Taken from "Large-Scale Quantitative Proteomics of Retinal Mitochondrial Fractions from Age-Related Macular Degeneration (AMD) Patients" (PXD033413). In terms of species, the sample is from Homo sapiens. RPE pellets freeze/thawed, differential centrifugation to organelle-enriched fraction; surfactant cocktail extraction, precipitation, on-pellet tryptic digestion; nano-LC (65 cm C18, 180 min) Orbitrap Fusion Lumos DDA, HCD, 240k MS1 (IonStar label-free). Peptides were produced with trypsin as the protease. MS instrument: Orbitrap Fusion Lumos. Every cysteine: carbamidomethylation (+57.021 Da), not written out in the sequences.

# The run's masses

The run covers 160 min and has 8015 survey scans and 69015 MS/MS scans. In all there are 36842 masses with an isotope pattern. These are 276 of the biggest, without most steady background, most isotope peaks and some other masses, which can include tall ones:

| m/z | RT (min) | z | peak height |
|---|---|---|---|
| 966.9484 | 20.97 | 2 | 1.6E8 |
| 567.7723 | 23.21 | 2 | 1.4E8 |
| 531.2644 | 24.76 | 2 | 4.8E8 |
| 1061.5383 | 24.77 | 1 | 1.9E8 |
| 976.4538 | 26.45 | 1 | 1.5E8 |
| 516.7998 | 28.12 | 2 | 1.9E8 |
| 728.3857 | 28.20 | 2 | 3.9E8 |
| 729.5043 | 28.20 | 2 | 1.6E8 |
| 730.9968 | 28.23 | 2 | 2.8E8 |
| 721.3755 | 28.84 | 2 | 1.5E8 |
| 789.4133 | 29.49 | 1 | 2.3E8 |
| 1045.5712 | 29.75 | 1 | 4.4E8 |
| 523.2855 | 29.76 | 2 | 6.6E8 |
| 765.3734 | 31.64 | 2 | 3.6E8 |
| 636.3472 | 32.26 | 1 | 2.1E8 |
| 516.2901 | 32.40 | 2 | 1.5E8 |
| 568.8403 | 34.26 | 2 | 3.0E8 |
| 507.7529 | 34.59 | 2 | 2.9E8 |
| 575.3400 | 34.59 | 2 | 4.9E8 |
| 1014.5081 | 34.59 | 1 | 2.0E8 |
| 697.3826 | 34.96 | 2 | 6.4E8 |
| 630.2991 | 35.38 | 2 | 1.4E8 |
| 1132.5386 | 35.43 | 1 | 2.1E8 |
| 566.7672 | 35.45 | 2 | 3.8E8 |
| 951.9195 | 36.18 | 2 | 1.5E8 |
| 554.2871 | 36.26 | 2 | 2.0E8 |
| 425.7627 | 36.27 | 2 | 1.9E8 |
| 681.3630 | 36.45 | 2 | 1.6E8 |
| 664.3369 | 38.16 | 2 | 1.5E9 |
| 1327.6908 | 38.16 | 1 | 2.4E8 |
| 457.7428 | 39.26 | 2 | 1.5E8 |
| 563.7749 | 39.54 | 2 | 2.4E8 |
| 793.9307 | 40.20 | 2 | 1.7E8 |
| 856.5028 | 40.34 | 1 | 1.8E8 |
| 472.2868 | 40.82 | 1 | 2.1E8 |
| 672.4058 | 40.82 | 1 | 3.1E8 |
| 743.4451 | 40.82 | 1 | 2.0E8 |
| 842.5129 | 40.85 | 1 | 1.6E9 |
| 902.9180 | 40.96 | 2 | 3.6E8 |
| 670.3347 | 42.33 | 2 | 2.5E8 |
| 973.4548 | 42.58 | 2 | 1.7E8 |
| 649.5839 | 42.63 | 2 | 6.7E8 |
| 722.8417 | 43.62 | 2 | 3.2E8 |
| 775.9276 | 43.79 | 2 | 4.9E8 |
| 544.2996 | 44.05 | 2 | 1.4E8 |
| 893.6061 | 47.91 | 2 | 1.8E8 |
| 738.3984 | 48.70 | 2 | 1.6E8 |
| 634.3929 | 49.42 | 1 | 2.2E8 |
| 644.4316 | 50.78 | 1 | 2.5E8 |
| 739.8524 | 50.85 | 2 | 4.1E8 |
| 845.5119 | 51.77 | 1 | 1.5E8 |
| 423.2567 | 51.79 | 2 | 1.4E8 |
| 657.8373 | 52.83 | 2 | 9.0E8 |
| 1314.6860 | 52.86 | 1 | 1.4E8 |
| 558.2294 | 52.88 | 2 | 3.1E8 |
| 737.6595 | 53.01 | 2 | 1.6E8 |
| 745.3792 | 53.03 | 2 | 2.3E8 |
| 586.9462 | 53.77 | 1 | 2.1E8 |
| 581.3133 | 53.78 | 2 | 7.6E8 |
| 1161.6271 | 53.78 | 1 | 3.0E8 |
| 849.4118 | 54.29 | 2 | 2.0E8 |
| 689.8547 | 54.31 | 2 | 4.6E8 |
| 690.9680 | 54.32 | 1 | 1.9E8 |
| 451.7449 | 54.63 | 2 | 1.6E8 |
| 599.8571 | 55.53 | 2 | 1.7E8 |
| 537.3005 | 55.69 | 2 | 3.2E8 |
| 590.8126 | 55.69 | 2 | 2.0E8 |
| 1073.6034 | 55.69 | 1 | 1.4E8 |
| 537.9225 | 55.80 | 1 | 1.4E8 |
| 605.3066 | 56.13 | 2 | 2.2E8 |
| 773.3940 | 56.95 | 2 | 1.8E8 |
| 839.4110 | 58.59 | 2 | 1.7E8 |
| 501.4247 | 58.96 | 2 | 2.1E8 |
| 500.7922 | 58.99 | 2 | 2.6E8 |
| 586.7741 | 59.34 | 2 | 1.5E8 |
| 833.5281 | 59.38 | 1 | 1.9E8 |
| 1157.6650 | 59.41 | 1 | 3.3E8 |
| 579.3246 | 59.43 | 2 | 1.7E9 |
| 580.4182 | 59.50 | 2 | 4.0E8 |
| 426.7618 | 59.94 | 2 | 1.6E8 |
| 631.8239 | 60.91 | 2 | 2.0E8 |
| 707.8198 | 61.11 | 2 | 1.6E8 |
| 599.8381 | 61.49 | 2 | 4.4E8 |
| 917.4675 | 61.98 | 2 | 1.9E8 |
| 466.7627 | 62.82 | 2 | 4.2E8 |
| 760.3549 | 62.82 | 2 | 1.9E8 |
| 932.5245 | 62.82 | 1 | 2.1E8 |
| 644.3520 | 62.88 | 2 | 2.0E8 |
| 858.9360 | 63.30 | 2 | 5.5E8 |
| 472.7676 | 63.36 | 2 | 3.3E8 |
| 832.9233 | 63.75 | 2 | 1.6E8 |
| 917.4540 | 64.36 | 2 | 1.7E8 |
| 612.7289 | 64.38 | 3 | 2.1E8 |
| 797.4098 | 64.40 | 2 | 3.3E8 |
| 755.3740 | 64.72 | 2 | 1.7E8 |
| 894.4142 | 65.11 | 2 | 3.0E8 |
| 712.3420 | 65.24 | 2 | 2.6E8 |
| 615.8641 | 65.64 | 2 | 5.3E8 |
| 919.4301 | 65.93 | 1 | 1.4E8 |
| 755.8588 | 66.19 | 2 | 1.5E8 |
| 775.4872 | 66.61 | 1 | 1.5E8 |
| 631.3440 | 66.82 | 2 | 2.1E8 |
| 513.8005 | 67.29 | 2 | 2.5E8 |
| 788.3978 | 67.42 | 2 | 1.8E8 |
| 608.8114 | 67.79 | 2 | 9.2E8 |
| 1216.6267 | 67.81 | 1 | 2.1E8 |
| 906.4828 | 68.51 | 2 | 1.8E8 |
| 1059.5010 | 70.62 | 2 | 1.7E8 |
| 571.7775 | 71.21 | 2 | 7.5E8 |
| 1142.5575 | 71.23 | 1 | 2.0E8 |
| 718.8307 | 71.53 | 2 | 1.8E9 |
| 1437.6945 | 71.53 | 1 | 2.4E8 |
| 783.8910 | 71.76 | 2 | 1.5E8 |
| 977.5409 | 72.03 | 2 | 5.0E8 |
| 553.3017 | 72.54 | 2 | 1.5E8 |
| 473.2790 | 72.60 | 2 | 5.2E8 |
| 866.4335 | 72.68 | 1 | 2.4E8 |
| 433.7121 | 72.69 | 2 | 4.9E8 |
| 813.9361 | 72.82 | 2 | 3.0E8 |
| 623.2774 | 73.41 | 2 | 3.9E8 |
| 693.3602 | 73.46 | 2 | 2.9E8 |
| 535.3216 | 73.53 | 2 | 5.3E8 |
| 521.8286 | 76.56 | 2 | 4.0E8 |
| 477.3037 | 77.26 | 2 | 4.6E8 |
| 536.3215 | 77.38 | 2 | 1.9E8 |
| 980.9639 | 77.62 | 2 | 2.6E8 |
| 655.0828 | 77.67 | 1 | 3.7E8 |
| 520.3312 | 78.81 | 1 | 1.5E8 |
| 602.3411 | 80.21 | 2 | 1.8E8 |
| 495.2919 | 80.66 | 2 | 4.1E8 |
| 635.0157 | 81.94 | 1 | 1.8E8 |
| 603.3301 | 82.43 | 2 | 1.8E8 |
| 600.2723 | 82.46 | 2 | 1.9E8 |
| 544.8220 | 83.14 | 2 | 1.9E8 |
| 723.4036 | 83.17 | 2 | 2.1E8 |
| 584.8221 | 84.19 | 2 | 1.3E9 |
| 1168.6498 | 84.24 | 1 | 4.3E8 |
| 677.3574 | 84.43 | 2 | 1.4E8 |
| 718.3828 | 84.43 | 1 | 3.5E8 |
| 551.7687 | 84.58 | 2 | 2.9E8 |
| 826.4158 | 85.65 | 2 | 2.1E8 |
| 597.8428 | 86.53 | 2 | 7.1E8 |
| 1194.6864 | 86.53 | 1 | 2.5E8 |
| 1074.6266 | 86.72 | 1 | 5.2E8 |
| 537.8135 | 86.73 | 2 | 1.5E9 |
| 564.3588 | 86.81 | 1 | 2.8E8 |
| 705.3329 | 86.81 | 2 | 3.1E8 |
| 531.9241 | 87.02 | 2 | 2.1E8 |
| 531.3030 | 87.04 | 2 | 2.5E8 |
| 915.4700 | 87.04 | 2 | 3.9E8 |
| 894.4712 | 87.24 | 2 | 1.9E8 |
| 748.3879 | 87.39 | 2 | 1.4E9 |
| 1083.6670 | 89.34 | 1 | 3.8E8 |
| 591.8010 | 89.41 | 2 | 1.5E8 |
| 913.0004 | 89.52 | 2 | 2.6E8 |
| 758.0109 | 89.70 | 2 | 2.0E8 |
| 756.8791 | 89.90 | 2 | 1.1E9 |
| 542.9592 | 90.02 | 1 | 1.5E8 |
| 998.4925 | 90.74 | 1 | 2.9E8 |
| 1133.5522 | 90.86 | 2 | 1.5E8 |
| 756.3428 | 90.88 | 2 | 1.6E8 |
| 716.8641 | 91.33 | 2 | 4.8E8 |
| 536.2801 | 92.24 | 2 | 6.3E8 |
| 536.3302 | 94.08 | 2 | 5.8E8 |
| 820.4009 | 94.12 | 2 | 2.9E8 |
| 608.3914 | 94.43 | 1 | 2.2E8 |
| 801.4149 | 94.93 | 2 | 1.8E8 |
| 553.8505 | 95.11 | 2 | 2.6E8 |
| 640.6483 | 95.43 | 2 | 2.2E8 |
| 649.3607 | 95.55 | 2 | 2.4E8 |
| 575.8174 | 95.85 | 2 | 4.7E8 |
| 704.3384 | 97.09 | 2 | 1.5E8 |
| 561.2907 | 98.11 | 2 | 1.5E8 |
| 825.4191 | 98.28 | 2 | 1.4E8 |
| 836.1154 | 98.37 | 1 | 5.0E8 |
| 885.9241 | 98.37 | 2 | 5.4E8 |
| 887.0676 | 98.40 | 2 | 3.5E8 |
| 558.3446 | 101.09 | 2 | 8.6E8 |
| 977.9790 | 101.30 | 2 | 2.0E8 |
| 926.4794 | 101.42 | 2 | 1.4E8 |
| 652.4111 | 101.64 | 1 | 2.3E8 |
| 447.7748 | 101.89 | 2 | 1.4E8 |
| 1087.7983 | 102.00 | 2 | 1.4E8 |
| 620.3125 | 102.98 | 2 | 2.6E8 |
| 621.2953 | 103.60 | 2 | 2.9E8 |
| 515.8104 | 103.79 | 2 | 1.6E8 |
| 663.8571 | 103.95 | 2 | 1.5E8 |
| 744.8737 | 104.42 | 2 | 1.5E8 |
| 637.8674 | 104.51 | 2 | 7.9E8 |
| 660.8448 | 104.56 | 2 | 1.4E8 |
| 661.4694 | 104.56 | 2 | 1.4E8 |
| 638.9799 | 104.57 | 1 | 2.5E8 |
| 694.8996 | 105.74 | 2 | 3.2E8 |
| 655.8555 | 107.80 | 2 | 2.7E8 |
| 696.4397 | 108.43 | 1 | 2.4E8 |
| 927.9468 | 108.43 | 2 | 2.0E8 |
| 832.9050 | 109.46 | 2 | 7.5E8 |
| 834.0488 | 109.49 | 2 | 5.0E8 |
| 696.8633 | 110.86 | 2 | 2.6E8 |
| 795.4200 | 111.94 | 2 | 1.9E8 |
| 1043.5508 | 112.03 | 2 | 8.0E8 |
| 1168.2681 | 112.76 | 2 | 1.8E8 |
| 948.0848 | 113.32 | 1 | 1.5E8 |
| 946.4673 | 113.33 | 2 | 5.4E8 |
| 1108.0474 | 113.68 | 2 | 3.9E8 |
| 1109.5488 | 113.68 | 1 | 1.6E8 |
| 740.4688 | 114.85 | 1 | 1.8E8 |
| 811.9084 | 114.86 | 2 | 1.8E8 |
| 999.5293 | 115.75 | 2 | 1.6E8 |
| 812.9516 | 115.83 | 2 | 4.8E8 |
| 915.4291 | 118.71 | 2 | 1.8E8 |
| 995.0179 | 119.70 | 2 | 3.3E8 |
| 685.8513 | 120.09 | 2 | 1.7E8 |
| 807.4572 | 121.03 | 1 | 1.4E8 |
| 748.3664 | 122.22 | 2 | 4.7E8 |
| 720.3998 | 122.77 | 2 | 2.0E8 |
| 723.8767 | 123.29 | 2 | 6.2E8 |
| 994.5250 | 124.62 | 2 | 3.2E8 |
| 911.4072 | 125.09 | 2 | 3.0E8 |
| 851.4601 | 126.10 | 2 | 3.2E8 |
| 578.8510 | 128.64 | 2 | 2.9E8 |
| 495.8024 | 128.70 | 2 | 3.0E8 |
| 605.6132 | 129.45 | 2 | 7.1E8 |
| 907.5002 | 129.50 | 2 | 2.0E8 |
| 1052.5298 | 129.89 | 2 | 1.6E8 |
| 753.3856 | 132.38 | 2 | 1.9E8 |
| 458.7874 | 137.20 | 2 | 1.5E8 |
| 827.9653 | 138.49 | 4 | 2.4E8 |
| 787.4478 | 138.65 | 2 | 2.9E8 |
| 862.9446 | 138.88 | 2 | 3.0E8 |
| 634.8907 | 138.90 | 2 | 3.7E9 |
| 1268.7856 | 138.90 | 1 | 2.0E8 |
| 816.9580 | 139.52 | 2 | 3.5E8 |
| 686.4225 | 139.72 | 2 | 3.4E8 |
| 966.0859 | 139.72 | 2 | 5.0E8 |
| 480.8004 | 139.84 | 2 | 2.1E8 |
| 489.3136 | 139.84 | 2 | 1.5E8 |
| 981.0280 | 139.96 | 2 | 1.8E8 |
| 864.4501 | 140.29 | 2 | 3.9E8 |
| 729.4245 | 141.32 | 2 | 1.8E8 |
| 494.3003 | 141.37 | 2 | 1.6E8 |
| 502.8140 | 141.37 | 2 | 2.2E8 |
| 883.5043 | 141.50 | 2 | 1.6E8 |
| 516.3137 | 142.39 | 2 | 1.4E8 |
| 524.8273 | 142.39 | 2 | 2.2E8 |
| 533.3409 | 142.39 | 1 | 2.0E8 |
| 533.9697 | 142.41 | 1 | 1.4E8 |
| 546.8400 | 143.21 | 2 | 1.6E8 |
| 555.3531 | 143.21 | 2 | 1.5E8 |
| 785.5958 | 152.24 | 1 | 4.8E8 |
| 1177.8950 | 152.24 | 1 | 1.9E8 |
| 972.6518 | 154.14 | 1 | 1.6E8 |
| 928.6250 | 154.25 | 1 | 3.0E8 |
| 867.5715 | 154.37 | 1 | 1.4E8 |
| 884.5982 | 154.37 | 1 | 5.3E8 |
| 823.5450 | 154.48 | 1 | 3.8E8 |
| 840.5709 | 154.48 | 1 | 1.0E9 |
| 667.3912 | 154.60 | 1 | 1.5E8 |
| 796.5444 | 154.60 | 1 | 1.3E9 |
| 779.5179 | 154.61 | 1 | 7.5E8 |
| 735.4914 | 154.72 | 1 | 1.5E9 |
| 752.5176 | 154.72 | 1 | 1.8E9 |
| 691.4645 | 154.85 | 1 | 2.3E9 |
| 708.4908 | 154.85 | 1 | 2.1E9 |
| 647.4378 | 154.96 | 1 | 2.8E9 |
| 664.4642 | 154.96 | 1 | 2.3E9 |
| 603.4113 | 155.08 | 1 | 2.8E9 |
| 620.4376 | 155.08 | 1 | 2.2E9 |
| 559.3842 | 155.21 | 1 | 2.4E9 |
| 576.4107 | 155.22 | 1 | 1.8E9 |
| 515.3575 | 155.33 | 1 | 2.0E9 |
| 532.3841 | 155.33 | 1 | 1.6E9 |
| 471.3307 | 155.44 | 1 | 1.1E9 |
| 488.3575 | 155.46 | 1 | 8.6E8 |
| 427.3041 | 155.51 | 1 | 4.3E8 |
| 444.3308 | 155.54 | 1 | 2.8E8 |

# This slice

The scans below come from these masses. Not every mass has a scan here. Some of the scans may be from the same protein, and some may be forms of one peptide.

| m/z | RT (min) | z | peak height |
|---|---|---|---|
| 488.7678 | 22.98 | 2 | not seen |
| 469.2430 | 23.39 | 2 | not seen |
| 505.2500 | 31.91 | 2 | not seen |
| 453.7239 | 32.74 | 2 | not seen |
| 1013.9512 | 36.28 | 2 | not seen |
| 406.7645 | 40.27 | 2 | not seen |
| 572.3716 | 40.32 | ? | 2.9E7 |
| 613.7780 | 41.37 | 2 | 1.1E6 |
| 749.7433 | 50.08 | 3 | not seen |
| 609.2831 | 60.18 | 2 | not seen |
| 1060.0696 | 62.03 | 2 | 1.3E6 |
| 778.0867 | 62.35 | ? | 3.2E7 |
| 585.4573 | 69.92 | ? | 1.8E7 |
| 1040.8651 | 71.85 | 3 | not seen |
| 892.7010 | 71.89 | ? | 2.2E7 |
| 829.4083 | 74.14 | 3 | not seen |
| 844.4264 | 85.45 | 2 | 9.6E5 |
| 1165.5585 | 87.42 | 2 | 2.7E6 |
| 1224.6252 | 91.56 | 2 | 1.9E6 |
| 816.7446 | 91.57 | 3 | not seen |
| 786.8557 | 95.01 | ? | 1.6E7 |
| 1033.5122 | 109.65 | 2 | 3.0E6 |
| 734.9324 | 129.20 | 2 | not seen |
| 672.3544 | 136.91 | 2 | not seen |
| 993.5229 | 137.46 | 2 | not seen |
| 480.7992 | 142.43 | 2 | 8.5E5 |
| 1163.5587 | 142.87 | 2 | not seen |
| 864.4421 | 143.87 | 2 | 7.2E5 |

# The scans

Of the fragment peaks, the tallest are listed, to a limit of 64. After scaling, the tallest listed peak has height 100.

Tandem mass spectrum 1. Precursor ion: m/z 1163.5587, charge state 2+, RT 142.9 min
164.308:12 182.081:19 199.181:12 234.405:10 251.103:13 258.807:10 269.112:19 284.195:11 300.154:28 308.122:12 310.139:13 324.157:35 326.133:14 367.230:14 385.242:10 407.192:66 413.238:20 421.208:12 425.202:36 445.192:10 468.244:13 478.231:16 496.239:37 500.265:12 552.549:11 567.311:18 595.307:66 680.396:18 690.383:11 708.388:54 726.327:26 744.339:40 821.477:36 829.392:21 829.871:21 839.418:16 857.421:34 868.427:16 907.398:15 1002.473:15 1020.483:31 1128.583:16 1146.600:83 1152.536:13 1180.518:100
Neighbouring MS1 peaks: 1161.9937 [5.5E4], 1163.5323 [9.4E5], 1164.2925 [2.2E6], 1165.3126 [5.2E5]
Marked peaks:
  182.081 y1
  251.103 y2-H2O
  269.112 y2
  284.195 internal-GIL
  300.154 b3
  308.122 y3-H2O
  324.157 internal-PPE
  326.133 y3
  385.242 a4
  413.238 b4
  421.208 y4-H2O
  425.202 internal-PPET
  445.192 internal-LSDE
  496.239 internal-PPETA
  500.265 b5
  595.307 internal-PPETAV
  726.327 b7-H2O
  744.339 b7
  839.418 b8-H2O
  857.421 b8
  1002.473 b9-H2O
  1020.483 b9
  1128.583 y11-H2O
  1146.600 y11
  1180.518 b10
Assignment: EGILSDEIYCPPETAVLLGSY
How sure: 99%
Source protein: Ezrin (EZR, P15311)

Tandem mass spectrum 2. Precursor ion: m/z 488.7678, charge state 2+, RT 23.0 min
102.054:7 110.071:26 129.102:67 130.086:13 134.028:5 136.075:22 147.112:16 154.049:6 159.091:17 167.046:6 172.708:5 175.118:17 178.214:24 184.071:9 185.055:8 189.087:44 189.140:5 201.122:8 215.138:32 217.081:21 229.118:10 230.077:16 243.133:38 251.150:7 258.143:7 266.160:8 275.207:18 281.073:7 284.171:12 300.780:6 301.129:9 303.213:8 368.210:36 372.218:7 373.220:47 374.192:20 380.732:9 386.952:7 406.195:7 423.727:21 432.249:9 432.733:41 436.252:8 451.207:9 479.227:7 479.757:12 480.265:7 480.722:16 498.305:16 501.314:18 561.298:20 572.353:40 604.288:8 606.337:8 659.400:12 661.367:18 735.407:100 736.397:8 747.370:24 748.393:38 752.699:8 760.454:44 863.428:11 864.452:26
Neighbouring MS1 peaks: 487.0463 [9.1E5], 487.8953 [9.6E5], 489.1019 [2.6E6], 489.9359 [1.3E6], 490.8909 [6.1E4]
Marked peaks:
  102.054 immonium E
  129.102 y1-H2O
  130.086 y1-NH3
  147.112 y1
  189.087 a2
  217.081 b2
  275.207 y2
  380.732 y7(2+)
  760.454 y7
Assignment: SETGVLDKK
How sure: 60%
Could also be: none of these (prob. 40%)
Source protein: Volume-regulated anion channel subunit LRRC8A (LRRC8A, Q8IWT6), if the peptide is right
Further peaks fit a co-eluting peptide: IEYAKPTR, 2+, precursor 489.27. Ions: y1 175.118, b2 243.133, y3 373.220, b3 406.195, y4 501.314, y5 572.353, y6 735.407, y7 864.452

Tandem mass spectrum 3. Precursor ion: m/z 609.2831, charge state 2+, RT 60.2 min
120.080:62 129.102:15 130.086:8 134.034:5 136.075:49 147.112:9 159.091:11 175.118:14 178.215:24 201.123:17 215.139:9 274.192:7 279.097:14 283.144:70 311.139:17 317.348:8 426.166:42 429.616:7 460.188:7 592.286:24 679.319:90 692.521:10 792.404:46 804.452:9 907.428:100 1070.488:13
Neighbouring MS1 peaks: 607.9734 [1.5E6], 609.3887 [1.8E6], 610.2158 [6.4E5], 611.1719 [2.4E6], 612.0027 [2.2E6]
Marked peaks:
  120.080 immonium F
  136.075 immonium Y
  175.118 y1
  201.123 internal-IS
  279.097 internal-YD
  283.144 a2
  311.139 b2
  426.166 b3
  592.286 y5
  679.319 y6
  792.404 y7
  907.428 y8
  1070.488 y9
Assignment: FYDISSGCIR
How sure: 99%
Source protein: ATP-binding cassette sub-family B member 6 (ABCB6, Q9NP58)

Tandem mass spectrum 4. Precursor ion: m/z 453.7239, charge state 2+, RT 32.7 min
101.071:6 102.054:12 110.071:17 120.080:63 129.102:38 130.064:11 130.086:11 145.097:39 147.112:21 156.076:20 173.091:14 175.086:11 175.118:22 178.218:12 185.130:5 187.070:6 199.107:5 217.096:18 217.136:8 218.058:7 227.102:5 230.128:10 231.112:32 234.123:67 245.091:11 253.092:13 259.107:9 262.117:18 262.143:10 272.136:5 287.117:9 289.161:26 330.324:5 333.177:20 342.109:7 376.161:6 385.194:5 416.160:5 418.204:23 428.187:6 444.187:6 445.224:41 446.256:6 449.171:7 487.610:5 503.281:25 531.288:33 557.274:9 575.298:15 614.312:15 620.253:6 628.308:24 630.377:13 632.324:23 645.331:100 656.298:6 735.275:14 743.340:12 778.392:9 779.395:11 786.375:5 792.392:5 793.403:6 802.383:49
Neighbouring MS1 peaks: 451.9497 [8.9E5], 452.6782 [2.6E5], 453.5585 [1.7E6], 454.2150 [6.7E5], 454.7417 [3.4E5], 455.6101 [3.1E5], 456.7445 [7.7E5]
Marked peaks:
  102.054 immonium E
  120.080 immonium F
  175.118 y1
  234.123 a2
  245.091 b2-NH3
  262.117 b2
  272.136 y2-NH3
  289.161 y2
  376.161 b3
  418.204 y3
  531.288 y4
  628.308 y5-NH3
  645.331 y5
  792.392 y6
Assignment: NFNLENR
How sure: 99%
Source protein: NADH dehydrogenase [ubiquinone] 1 alpha subcomplex assembly factor 4 (NDUFAF4, Q9P032)
Further peaks fit a co-eluting peptide: QFEGLADK, 2+, precursor 454.23. Ions: y1 147.112, y3 333.177, y5 503.281, y6 632.324, y7 779.395

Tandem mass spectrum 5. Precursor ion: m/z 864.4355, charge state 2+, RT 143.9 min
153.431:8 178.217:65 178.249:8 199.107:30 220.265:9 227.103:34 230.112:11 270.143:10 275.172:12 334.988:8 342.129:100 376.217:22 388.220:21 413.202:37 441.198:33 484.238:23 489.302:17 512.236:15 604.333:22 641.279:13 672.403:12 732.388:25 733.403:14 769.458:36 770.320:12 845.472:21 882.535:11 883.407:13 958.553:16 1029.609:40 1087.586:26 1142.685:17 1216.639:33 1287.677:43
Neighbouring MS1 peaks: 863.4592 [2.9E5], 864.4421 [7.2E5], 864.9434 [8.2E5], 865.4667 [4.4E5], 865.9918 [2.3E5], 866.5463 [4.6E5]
Marked peaks:
  199.107 a2
  227.103 b2
  230.112 internal-TQ
  275.172 y2
  342.129 b3
  376.217 y3
  413.202 a4
  441.198 b4
  484.238 a5
  489.302 y4
  512.236 b5
  604.333 y5
  641.279 b6
  732.388 y6
  770.320 b7
  845.472 y7
  883.407 b8
  958.553 y8
  1216.639 y10
  1287.677 y11
Assignment: PEDVAEELIQDITQK
How sure: 99%
Source protein: Ezrin (EZR, P15311)

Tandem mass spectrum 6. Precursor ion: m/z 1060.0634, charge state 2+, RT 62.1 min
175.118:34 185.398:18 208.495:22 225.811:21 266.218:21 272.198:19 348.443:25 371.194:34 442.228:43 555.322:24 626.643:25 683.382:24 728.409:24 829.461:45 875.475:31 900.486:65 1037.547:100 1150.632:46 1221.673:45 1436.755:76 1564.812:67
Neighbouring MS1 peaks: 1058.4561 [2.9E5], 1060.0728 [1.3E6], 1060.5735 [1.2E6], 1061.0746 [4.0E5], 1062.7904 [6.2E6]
Marked peaks:
  175.118 y1
  371.194 b4
  442.228 b5
  555.322 b6
  683.382 b7
  728.409 y6
  829.461 y7
  900.486 y8
  1037.547 y9
  1150.632 y10
  1221.673 y11
  1436.755 y13
  1564.812 y14
Assignment: AAVEALQSQALHATSQQPLR
How sure: 99%
Source protein: Septin-8 (SEPTIN8, Q92599)

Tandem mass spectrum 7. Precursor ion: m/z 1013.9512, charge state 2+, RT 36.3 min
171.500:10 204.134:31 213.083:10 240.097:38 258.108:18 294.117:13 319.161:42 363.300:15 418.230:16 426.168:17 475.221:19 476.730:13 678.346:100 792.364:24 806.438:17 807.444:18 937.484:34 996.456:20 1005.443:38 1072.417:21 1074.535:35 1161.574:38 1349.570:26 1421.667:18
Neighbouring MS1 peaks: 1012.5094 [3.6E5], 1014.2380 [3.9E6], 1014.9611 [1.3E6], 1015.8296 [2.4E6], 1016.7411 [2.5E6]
Marked peaks:
  204.134 y2
  240.097 b2-H2O
  258.108 b2
  319.161 y3
  418.230 y4
  426.168 b4-H2O
  475.221 internal-PYVD
  678.346 y6
  792.364 y13(2+)
  806.438 y7
  937.484 y8
  1005.443 p-NH3(2+)
  1072.417 b9-H2O
  1074.535 y9
  1161.574 y10
  1349.570 b11
Assignment: EQADYCVSHMKPYVDGK
How sure: 99%
Source protein: Spectrin alpha chain, non-erythrocytic 1 (SPTAN1, Q13813)

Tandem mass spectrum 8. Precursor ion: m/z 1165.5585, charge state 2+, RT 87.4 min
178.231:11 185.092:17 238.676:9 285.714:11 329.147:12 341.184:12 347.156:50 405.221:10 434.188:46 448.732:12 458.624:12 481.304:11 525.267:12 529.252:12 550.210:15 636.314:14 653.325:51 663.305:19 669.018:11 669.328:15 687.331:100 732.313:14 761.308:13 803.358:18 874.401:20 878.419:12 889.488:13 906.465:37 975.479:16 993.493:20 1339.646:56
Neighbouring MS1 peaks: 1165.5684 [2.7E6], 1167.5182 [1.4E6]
Marked peaks:
  185.092 internal-SP
  329.147 y4-H2O
  341.184 internal-PGVS
  347.156 y4
  434.188 y5
  525.267 internal-PGVAAE
  687.331 y8
  803.358 b8-H2O
  874.401 b9-H2O
  1339.646 y15
Assignment: IADYEAASAVPGVAAEQPGVSPSGS
How sure: 60%
Could also be: none of these (prob. 40%)
Source protein: Mitochondrial import inner membrane translocase subunit Tim10 B (TIMM10B, Q9Y5J6), if the peptide is right

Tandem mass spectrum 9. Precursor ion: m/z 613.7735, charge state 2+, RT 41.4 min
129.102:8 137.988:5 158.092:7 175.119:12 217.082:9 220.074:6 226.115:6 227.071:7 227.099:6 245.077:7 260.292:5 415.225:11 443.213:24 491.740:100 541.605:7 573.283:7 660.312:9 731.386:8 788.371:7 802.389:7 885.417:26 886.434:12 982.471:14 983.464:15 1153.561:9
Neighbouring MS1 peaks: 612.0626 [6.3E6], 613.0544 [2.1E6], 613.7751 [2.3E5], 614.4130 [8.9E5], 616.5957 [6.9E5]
Marked peaks: no assignments
Assignment: none found

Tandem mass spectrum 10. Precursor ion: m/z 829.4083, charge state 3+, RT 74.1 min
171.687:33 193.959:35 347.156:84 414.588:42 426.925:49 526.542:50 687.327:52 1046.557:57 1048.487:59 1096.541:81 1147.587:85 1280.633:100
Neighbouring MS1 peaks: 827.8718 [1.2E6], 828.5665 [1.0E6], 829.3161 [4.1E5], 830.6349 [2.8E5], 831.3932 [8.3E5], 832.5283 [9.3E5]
Marked peaks:
  347.156 y4
  687.327 y8
  1048.487 b10
  1147.587 b11
Assignment: RIADYEAASAVPGVAAEQPGVSPSGS
How sure: 60%
Could also be: none of these (prob. 40%)
Source protein: Mitochondrial import inner membrane translocase subunit Tim10 B (TIMM10B, Q9Y5J6), if the peptide is right

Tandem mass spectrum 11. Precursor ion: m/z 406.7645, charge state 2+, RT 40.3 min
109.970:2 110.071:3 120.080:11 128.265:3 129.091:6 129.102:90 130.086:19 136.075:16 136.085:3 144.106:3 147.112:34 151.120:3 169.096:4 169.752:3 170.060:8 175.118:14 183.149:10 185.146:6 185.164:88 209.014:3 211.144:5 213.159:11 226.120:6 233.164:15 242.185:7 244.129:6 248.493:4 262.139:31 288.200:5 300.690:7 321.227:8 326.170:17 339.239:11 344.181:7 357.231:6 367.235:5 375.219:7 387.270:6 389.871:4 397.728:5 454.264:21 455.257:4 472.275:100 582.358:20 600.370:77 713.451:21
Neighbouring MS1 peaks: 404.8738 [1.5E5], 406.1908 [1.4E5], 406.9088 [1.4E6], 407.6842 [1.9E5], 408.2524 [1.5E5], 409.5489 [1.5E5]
Marked peaks:
  129.102 y1-H2O
  130.086 y1-NH3
  147.112 y1
  185.164 a2
  211.144 b4-NH3(2+)
  213.159 b2
  242.185 internal-IK
  244.129 y2-H2O
  262.139 y2
  300.690 y5(2+)
  326.170 internal-PID
  339.239 internal-IKP
  357.231 y6(2+)
  375.219 y3
  454.264 y4-H2O
  472.275 y4
  582.358 y5-H2O
  600.370 y5
  713.451 y6
Assignment: VIKPIDK
How sure: 99%
Source protein: Ezrin (EZR, P15311) (or a close relative)

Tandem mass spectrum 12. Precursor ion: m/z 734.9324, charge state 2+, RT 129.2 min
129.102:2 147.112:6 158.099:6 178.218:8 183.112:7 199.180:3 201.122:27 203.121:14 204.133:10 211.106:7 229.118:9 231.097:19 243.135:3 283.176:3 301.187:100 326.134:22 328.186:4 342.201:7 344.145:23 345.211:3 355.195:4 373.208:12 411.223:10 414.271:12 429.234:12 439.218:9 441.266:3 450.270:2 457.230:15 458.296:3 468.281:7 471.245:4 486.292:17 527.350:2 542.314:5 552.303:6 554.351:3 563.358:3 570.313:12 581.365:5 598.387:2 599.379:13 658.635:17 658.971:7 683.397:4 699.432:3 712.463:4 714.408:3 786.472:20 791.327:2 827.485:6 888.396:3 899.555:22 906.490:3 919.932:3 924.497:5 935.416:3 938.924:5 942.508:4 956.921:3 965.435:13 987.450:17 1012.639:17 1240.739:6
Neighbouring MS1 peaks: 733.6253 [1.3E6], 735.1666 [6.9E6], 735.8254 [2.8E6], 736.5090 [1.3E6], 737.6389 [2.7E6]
Marked peaks:
  129.102 y1-H2O
  147.112 y1
  201.122 a2
  204.133 y2
  211.106 b2-H2O
  229.118 b2
  283.176 y3-H2O
  301.187 y3
  326.134 b3-H2O
  328.186 internal-VDI
  342.201 internal-DIL
  344.145 b3
  373.208 internal-ISTA
  414.271 y4
  429.234 a4
  439.218 b4-H2O
  441.266 internal-VDIL
  457.230 b4
  527.350 y5
  542.314 a5
  552.303 b5-H2O
  554.351 y11-H2O(2+)
  563.358 y11(2+)
  570.313 b5
  581.365 y6-NH3
  598.387 y6
  683.397 b6
  699.432 y7
  786.472 y8
  899.555 y9
  924.497 b9-H2O
  942.508 b9
  1012.639 y10
  1240.739 y12
Assignment: EVDILISTALIPGK
How sure: 99%
Source protein: NAD(P) transhydrogenase, mitochondrial (NNT, Q13423)

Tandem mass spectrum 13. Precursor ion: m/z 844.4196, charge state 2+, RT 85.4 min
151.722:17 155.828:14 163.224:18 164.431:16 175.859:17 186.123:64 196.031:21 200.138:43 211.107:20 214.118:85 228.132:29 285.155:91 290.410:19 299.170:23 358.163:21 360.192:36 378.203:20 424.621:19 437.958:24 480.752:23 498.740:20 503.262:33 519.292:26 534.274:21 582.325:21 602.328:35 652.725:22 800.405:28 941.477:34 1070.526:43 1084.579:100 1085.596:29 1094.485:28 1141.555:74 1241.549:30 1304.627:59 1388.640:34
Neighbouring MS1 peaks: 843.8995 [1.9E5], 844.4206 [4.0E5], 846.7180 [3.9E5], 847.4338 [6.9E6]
Marked peaks:
  186.123 a2
  214.118 b2
  285.155 b3
  519.292 y4
  941.477 y8
  1070.526 y9
  1141.555 y10
  1304.627 y11
Assignment: NVAVYAESATYCLVK
How sure: 99%
Source protein: Glycerol-3-phosphate acyltransferase 1, mitochondrial (GPAM, Q9HCL2)

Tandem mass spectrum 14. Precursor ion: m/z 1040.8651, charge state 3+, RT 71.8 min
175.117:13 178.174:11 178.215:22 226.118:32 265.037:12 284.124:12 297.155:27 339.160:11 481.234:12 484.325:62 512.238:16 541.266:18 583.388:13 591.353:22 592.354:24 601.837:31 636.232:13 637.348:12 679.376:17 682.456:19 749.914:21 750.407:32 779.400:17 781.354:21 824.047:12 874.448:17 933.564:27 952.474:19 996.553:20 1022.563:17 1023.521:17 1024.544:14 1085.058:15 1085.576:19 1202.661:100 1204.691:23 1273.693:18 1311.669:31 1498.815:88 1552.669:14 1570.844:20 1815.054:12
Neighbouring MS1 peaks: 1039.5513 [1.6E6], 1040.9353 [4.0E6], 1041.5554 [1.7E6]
Marked peaks: no assignments
Assignment: no confident match
Part of the spectrum fits: VASGPSPGEGISPQSAQAPQAPGDNHVVPVLR, 3+, precursor 1040.53. Ions: y1 175.117, y4 484.325, y5 583.388, y6 682.456, y8 933.564, b11 952.474, y11 1202.661, y12 1273.693, y14 1498.815

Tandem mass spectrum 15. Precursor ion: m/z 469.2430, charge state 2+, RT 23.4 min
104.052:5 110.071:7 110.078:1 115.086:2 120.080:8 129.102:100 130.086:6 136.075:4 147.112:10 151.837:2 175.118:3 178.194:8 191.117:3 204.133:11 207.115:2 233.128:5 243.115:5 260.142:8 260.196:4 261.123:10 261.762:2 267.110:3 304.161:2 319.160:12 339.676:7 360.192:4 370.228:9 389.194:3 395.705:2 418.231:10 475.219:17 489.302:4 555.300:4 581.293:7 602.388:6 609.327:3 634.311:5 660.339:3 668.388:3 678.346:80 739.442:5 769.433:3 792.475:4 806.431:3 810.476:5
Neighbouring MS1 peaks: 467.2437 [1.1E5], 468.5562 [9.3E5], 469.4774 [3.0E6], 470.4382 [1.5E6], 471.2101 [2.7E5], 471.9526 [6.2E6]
Relative to scan 7, the neutral mass is about 1089.42 Da lighter. Recurring here: that scan's y2, y3, y4, y6 and y7.
Marked peaks:
  104.052 immonium M
  129.102 y1-H2O
  130.086 y1-NH3
  136.075 immonium Y
  147.112 y1
  204.133 y2
  233.128 internal-PY-CO
  243.115 b2-NH3
  260.142 b2
  261.123 internal-PY
  319.160 y3
  339.676 y6(2+)
  360.192 internal-PYV
  418.231 y4
  475.219 internal-PYVD
  581.293 y5
  660.339 y6-H2O
  678.346 y6
  806.431 y7
Assignment: MKPYVDGK
How sure: 99%
Source protein: Spectrin alpha chain, non-erythrocytic 1 (SPTAN1, Q13813)

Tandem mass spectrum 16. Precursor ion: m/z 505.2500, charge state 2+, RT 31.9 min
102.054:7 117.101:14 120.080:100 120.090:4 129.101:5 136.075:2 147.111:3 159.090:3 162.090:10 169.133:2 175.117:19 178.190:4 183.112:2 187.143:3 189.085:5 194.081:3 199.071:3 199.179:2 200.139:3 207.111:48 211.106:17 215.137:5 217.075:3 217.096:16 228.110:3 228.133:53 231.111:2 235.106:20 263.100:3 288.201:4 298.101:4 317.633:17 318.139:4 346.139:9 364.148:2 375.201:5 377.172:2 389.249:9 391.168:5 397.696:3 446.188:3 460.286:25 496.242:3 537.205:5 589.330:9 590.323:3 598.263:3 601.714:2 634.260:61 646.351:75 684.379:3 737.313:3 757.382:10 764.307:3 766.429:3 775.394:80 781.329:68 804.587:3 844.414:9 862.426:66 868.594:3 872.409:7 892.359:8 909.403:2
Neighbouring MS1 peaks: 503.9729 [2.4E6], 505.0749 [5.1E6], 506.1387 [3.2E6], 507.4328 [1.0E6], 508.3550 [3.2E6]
Marked peaks:
  102.054 immonium E
  120.080 immonium F
  175.117 y1
  187.143 internal-TL-CO
  207.111 a2
  215.137 internal-TL
  217.096 b2-H2O
  235.106 b2
  288.201 y2
  346.139 b3-H2O
  364.148 b3
  389.249 y3
  460.286 y4
  496.242 p-H2O(2+)
  589.330 y5
  646.351 y6
  757.382 y7-H2O
  775.394 y7
  844.414 y8-H2O
  862.426 y8
Assignment: FSEGEATLR
How sure: 99%
Source protein: Glutamine--tRNA ligase (QARS1, P47897)

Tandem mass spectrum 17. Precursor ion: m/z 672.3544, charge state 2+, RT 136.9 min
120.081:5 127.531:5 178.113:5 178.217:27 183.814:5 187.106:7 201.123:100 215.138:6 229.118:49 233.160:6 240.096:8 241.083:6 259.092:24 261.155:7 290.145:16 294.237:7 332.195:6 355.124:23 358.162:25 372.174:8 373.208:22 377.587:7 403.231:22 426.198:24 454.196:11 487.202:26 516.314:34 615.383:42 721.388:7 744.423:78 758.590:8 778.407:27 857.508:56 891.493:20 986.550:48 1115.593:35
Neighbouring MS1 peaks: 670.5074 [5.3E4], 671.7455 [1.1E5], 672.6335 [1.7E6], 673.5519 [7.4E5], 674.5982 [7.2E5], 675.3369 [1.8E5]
Marked peaks:
  201.123 a2
  229.118 b2
  241.083 internal-EE-H2O
  259.092 internal-EE
  290.145 y2
  358.162 b3
  372.174 internal-LEE
  403.231 y3
  487.202 b4
  516.314 y4
  615.383 y5
  744.423 y6
  857.508 y7
  986.550 y8
  1115.593 y9
Assignment: DLEELEVILRD
How sure: 99%
Source protein: Regulator of microtubule dynamics protein 3 (RMDN3, Q96TC7)

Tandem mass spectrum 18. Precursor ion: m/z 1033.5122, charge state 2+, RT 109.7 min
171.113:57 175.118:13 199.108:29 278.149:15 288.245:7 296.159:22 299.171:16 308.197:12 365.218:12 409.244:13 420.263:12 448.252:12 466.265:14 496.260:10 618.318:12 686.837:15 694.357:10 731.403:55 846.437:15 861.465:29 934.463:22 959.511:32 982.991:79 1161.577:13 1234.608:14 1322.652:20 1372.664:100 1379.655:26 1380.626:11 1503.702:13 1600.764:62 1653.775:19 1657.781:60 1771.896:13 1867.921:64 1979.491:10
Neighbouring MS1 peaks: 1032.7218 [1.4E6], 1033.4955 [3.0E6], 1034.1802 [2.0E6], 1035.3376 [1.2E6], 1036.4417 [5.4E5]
Marked peaks:
  171.113 a2
  175.118 y1
  199.108 b2
  278.149 b3-H2O
  296.159 b3
  308.197 internal-PPL
  365.218 internal-PPLG
  409.244 b4
  448.252 b5-H2O
  466.265 b5
  496.260 internal-PLGPM
  618.318 y5
  686.837 y12(2+)
  694.357 b7
  731.403 y6
  846.437 y7
  934.463 y17(2+)
  959.511 y8
  982.991 y18(2+)
  1161.577 y10
  1372.664 y12
  1503.702 y13
  1600.764 y14
  1657.781 y15
  1867.921 y17
Assignment: TPPLGPMPNSDIDLSNLER
How sure: 99%
Source protein: Large ribosomal subunit protein mL38 (MRPL38, Q96DV4)

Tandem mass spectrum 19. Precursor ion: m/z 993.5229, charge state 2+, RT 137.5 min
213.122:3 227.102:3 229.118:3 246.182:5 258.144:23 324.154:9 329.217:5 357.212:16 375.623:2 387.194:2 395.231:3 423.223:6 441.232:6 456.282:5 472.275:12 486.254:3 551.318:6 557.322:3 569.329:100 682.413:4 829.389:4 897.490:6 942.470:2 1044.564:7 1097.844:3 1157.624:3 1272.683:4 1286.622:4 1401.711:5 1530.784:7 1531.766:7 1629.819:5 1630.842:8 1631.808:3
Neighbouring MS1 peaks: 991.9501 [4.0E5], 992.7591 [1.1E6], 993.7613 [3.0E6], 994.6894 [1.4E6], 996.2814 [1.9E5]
Marked peaks:
  227.102 internal-PE
  229.118 internal-VE
  246.182 y2
  258.144 b3
  324.154 internal-PPE
  329.217 a4
  357.212 b4
  423.223 internal-PPEV
  456.282 b5
  472.275 y4
  551.318 y5-H2O
  569.329 y5
  682.413 y6
  829.389 b8
  897.490 y8
  942.470 b9
  1044.564 y9
  1272.683 y11
  1286.622 b12-H2O
  1401.711 y12
  1530.784 y13
  1629.819 y14
Assignment: SGLVVEEDLFNTLPPEVK
How sure: 99%
Source protein: Volume-regulated anion channel subunit LRRC8A (LRRC8A, Q8IWT6)

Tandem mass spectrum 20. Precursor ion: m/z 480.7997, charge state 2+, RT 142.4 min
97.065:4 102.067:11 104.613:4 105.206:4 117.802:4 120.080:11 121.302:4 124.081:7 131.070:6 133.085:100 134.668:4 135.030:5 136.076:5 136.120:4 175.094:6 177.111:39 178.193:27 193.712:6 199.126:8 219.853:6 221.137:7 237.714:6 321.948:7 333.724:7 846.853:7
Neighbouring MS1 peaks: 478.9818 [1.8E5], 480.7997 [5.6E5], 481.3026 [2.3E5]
Marked peaks: no assignments
Assignment: no confident match

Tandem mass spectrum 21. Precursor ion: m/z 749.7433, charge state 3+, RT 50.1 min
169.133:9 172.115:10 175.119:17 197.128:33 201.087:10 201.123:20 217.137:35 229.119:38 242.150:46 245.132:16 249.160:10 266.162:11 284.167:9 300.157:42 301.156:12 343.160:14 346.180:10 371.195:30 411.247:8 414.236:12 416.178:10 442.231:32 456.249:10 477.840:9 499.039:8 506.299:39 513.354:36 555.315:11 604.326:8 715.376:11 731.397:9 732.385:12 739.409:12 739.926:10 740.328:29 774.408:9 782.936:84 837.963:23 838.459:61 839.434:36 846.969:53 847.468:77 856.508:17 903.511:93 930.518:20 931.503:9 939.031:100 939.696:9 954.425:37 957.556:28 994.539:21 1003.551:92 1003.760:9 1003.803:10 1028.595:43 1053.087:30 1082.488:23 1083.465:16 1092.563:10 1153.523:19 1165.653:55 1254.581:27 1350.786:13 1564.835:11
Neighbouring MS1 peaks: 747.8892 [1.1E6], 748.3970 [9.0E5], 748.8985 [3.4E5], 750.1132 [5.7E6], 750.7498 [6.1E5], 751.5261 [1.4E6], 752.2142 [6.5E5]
Against scan 6, this peptide measures about 128.10 Da heavier. Recurring here: that scan's b4, b5 and b6. Shifted by that mass: that scan's y6 to 856.508 (y7 here), y7 to 957.556 (y8 here), y8 to 1028.595 (y9 here), y9 to 1165.653 (y10 here).
Marked peaks:
  201.087 internal-EA
  201.123 internal-VE-CO
  229.119 internal-VE
  242.150 b3
  300.157 internal-AVE
  371.195 b4
  414.236 a5
  442.231 b5
  513.354 y4
  555.315 b6
  782.936 y14(2+)
  837.963 y15-H2O(2+)
  838.459 y15-NH3(2+)
  846.969 y15(2+)
  847.468 y15(2+) isotope
  856.508 y7
  903.511 y16(2+)
  930.518 y17-NH3(2+)
  939.031 y17(2+)
  957.556 y8
  994.539 y18-H2O(2+)
  1003.551 y18(2+)
  1028.595 y9
  1053.087 y19(2+)
  1165.653 y10
Assignment: AAVEALQSQALHATSQQPLRK
How sure: 99%
Source protein: Septin-8 (SEPTIN8, Q92599)
Further peaks fit a co-eluting peptide: MLTAQDVSYDEAR, 2+, precursor 749.84. Ions: y1 175.119, b2 245.132, b3 346.180, y6 740.328, y8 954.425, y9 1082.488, y10 1153.523

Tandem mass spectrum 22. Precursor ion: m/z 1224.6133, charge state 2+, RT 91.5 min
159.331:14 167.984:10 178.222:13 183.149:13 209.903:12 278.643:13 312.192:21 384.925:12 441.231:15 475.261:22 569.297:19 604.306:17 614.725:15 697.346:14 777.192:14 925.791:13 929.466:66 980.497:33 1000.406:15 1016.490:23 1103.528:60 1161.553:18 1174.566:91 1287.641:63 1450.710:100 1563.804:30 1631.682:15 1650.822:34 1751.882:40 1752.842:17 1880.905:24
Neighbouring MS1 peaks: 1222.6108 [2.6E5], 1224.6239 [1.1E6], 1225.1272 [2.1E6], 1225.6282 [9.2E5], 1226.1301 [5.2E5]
Marked peaks:
  441.231 b4
  475.261 y5
  569.297 b6
  604.306 y6
  697.346 b7
  929.466 y9
  980.497 b10-H2O
  1016.490 y10
  1103.528 y11
  1174.566 y12
  1287.641 y13
  1450.710 y14
  1563.804 y15
  1650.822 y16
  1751.882 y17
Assignment: TPVE[+14.0157]GAQTSIYLASSPEVEGVSGR
How sure: 55%
Could also be: none of these (prob. 45%)
Source protein: Retinol dehydrogenase 14 (RDH14, Q9HBH5), if the peptide is right

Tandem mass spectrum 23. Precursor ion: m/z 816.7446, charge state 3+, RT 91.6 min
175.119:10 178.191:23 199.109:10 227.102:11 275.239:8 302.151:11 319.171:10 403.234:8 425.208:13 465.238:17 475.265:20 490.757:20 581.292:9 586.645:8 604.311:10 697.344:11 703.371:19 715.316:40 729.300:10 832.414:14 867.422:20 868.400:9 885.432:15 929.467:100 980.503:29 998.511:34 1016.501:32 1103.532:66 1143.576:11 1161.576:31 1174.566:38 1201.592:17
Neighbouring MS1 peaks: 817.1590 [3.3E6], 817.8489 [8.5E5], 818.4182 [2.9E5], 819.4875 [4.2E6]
Marked peaks:
  175.119 y1
  199.109 b2
  227.102 internal-PE
  319.171 y3
  465.238 y9(2+)
  475.265 y5
  604.311 y6
  697.344 b7
  703.371 y7
  832.414 y8
  867.422 b9-H2O
  868.400 b9-NH3
  885.432 b9
  929.467 y9
  980.503 b10-H2O
  998.511 b10
  1016.501 y10
  1103.532 y11
  1143.576 b11-H2O
  1161.576 b11
  1174.566 y12
Assignment: TPVE[+14.0157]GAQTSIYLASSPEVEGVSGR
How sure: 80%
Could also be: none of these (prob. 20%)
Source protein: Retinol dehydrogenase 14 (RDH14, Q9HBH5), if the peptide is right

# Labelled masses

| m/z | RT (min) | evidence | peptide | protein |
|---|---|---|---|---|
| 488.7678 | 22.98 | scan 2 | SETGVLDKK (uncertain) | LRRC8A, if the peptide is right |
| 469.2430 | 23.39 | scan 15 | MKPYVDGK | SPTAN1 |
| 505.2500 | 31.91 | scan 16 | FSEGEATLR | QARS1 |
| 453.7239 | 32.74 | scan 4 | NFNLENR | NDUFAF4 |
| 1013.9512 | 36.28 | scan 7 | EQADYCVSHMKPYVDGK | SPTAN1 |
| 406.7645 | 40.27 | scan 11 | VIKPIDK | EZR (or a close relative) |
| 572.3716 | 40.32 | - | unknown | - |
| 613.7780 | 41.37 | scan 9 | unknown | - |
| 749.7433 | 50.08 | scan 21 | AAVEALQSQALHATSQQPLRK | SEPTIN8 |
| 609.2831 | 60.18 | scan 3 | FYDISSGCIR | ABCB6 |
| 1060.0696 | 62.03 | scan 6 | AAVEALQSQALHATSQQPLR | SEPTIN8 |
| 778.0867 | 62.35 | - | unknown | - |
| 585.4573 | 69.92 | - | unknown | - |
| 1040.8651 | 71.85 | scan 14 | unknown | - |
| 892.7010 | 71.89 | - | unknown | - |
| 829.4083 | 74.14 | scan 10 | RIADYEAASAVPGVAAEQPGVSPSGS (uncertain) | TIMM10B, if the peptide is right |
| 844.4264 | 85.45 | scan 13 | NVAVYAESATYCLVK | GPAM |
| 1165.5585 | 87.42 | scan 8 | IADYEAASAVPGVAAEQPGVSPSGS (uncertain) | TIMM10B, if the peptide is right |
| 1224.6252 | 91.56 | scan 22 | TPVE[+14.0157]GAQTSIYLASSPEVEGVSGR (uncertain) | RDH14, if the peptide is right |
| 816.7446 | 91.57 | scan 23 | TPVE[+14.0157]GAQTSIYLASSPEVEGVSGR (uncertain) | RDH14, if the peptide is right |
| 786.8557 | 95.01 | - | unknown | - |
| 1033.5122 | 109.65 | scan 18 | TPPLGPMPNSDIDLSNLER | MRPL38 |
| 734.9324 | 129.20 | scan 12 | EVDILISTALIPGK | NNT |
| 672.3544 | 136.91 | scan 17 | DLEELEVILRD | RMDN3 |
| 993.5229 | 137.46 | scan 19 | SGLVVEEDLFNTLPPEVK | LRRC8A |
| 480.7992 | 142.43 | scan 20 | unknown | - |
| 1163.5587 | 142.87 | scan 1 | EGILSDEIYCPPETAVLLGSY | EZR |
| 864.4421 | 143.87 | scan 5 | PEDVAEELIQDITQK | EZR |

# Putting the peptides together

- Scans 1, 5 and 11: 3 peptides of Ezrin (EZR, P15311). These scans cover residues 86-100, 108-128 and 256-262 of its 586 residues. 1 of the peptides could also come from a close relative.
- Scans 6 and 21: 2 peptides of Septin-8 (SEPTIN8, Q92599). These scans cover residues 403-423 of its 483 residues.
- Scans 7 and 15: 2 peptides of Spectrin alpha chain, non-erythrocytic 1 (SPTAN1, Q13813). These scans cover residues 2436-2452 of its 2472 residues.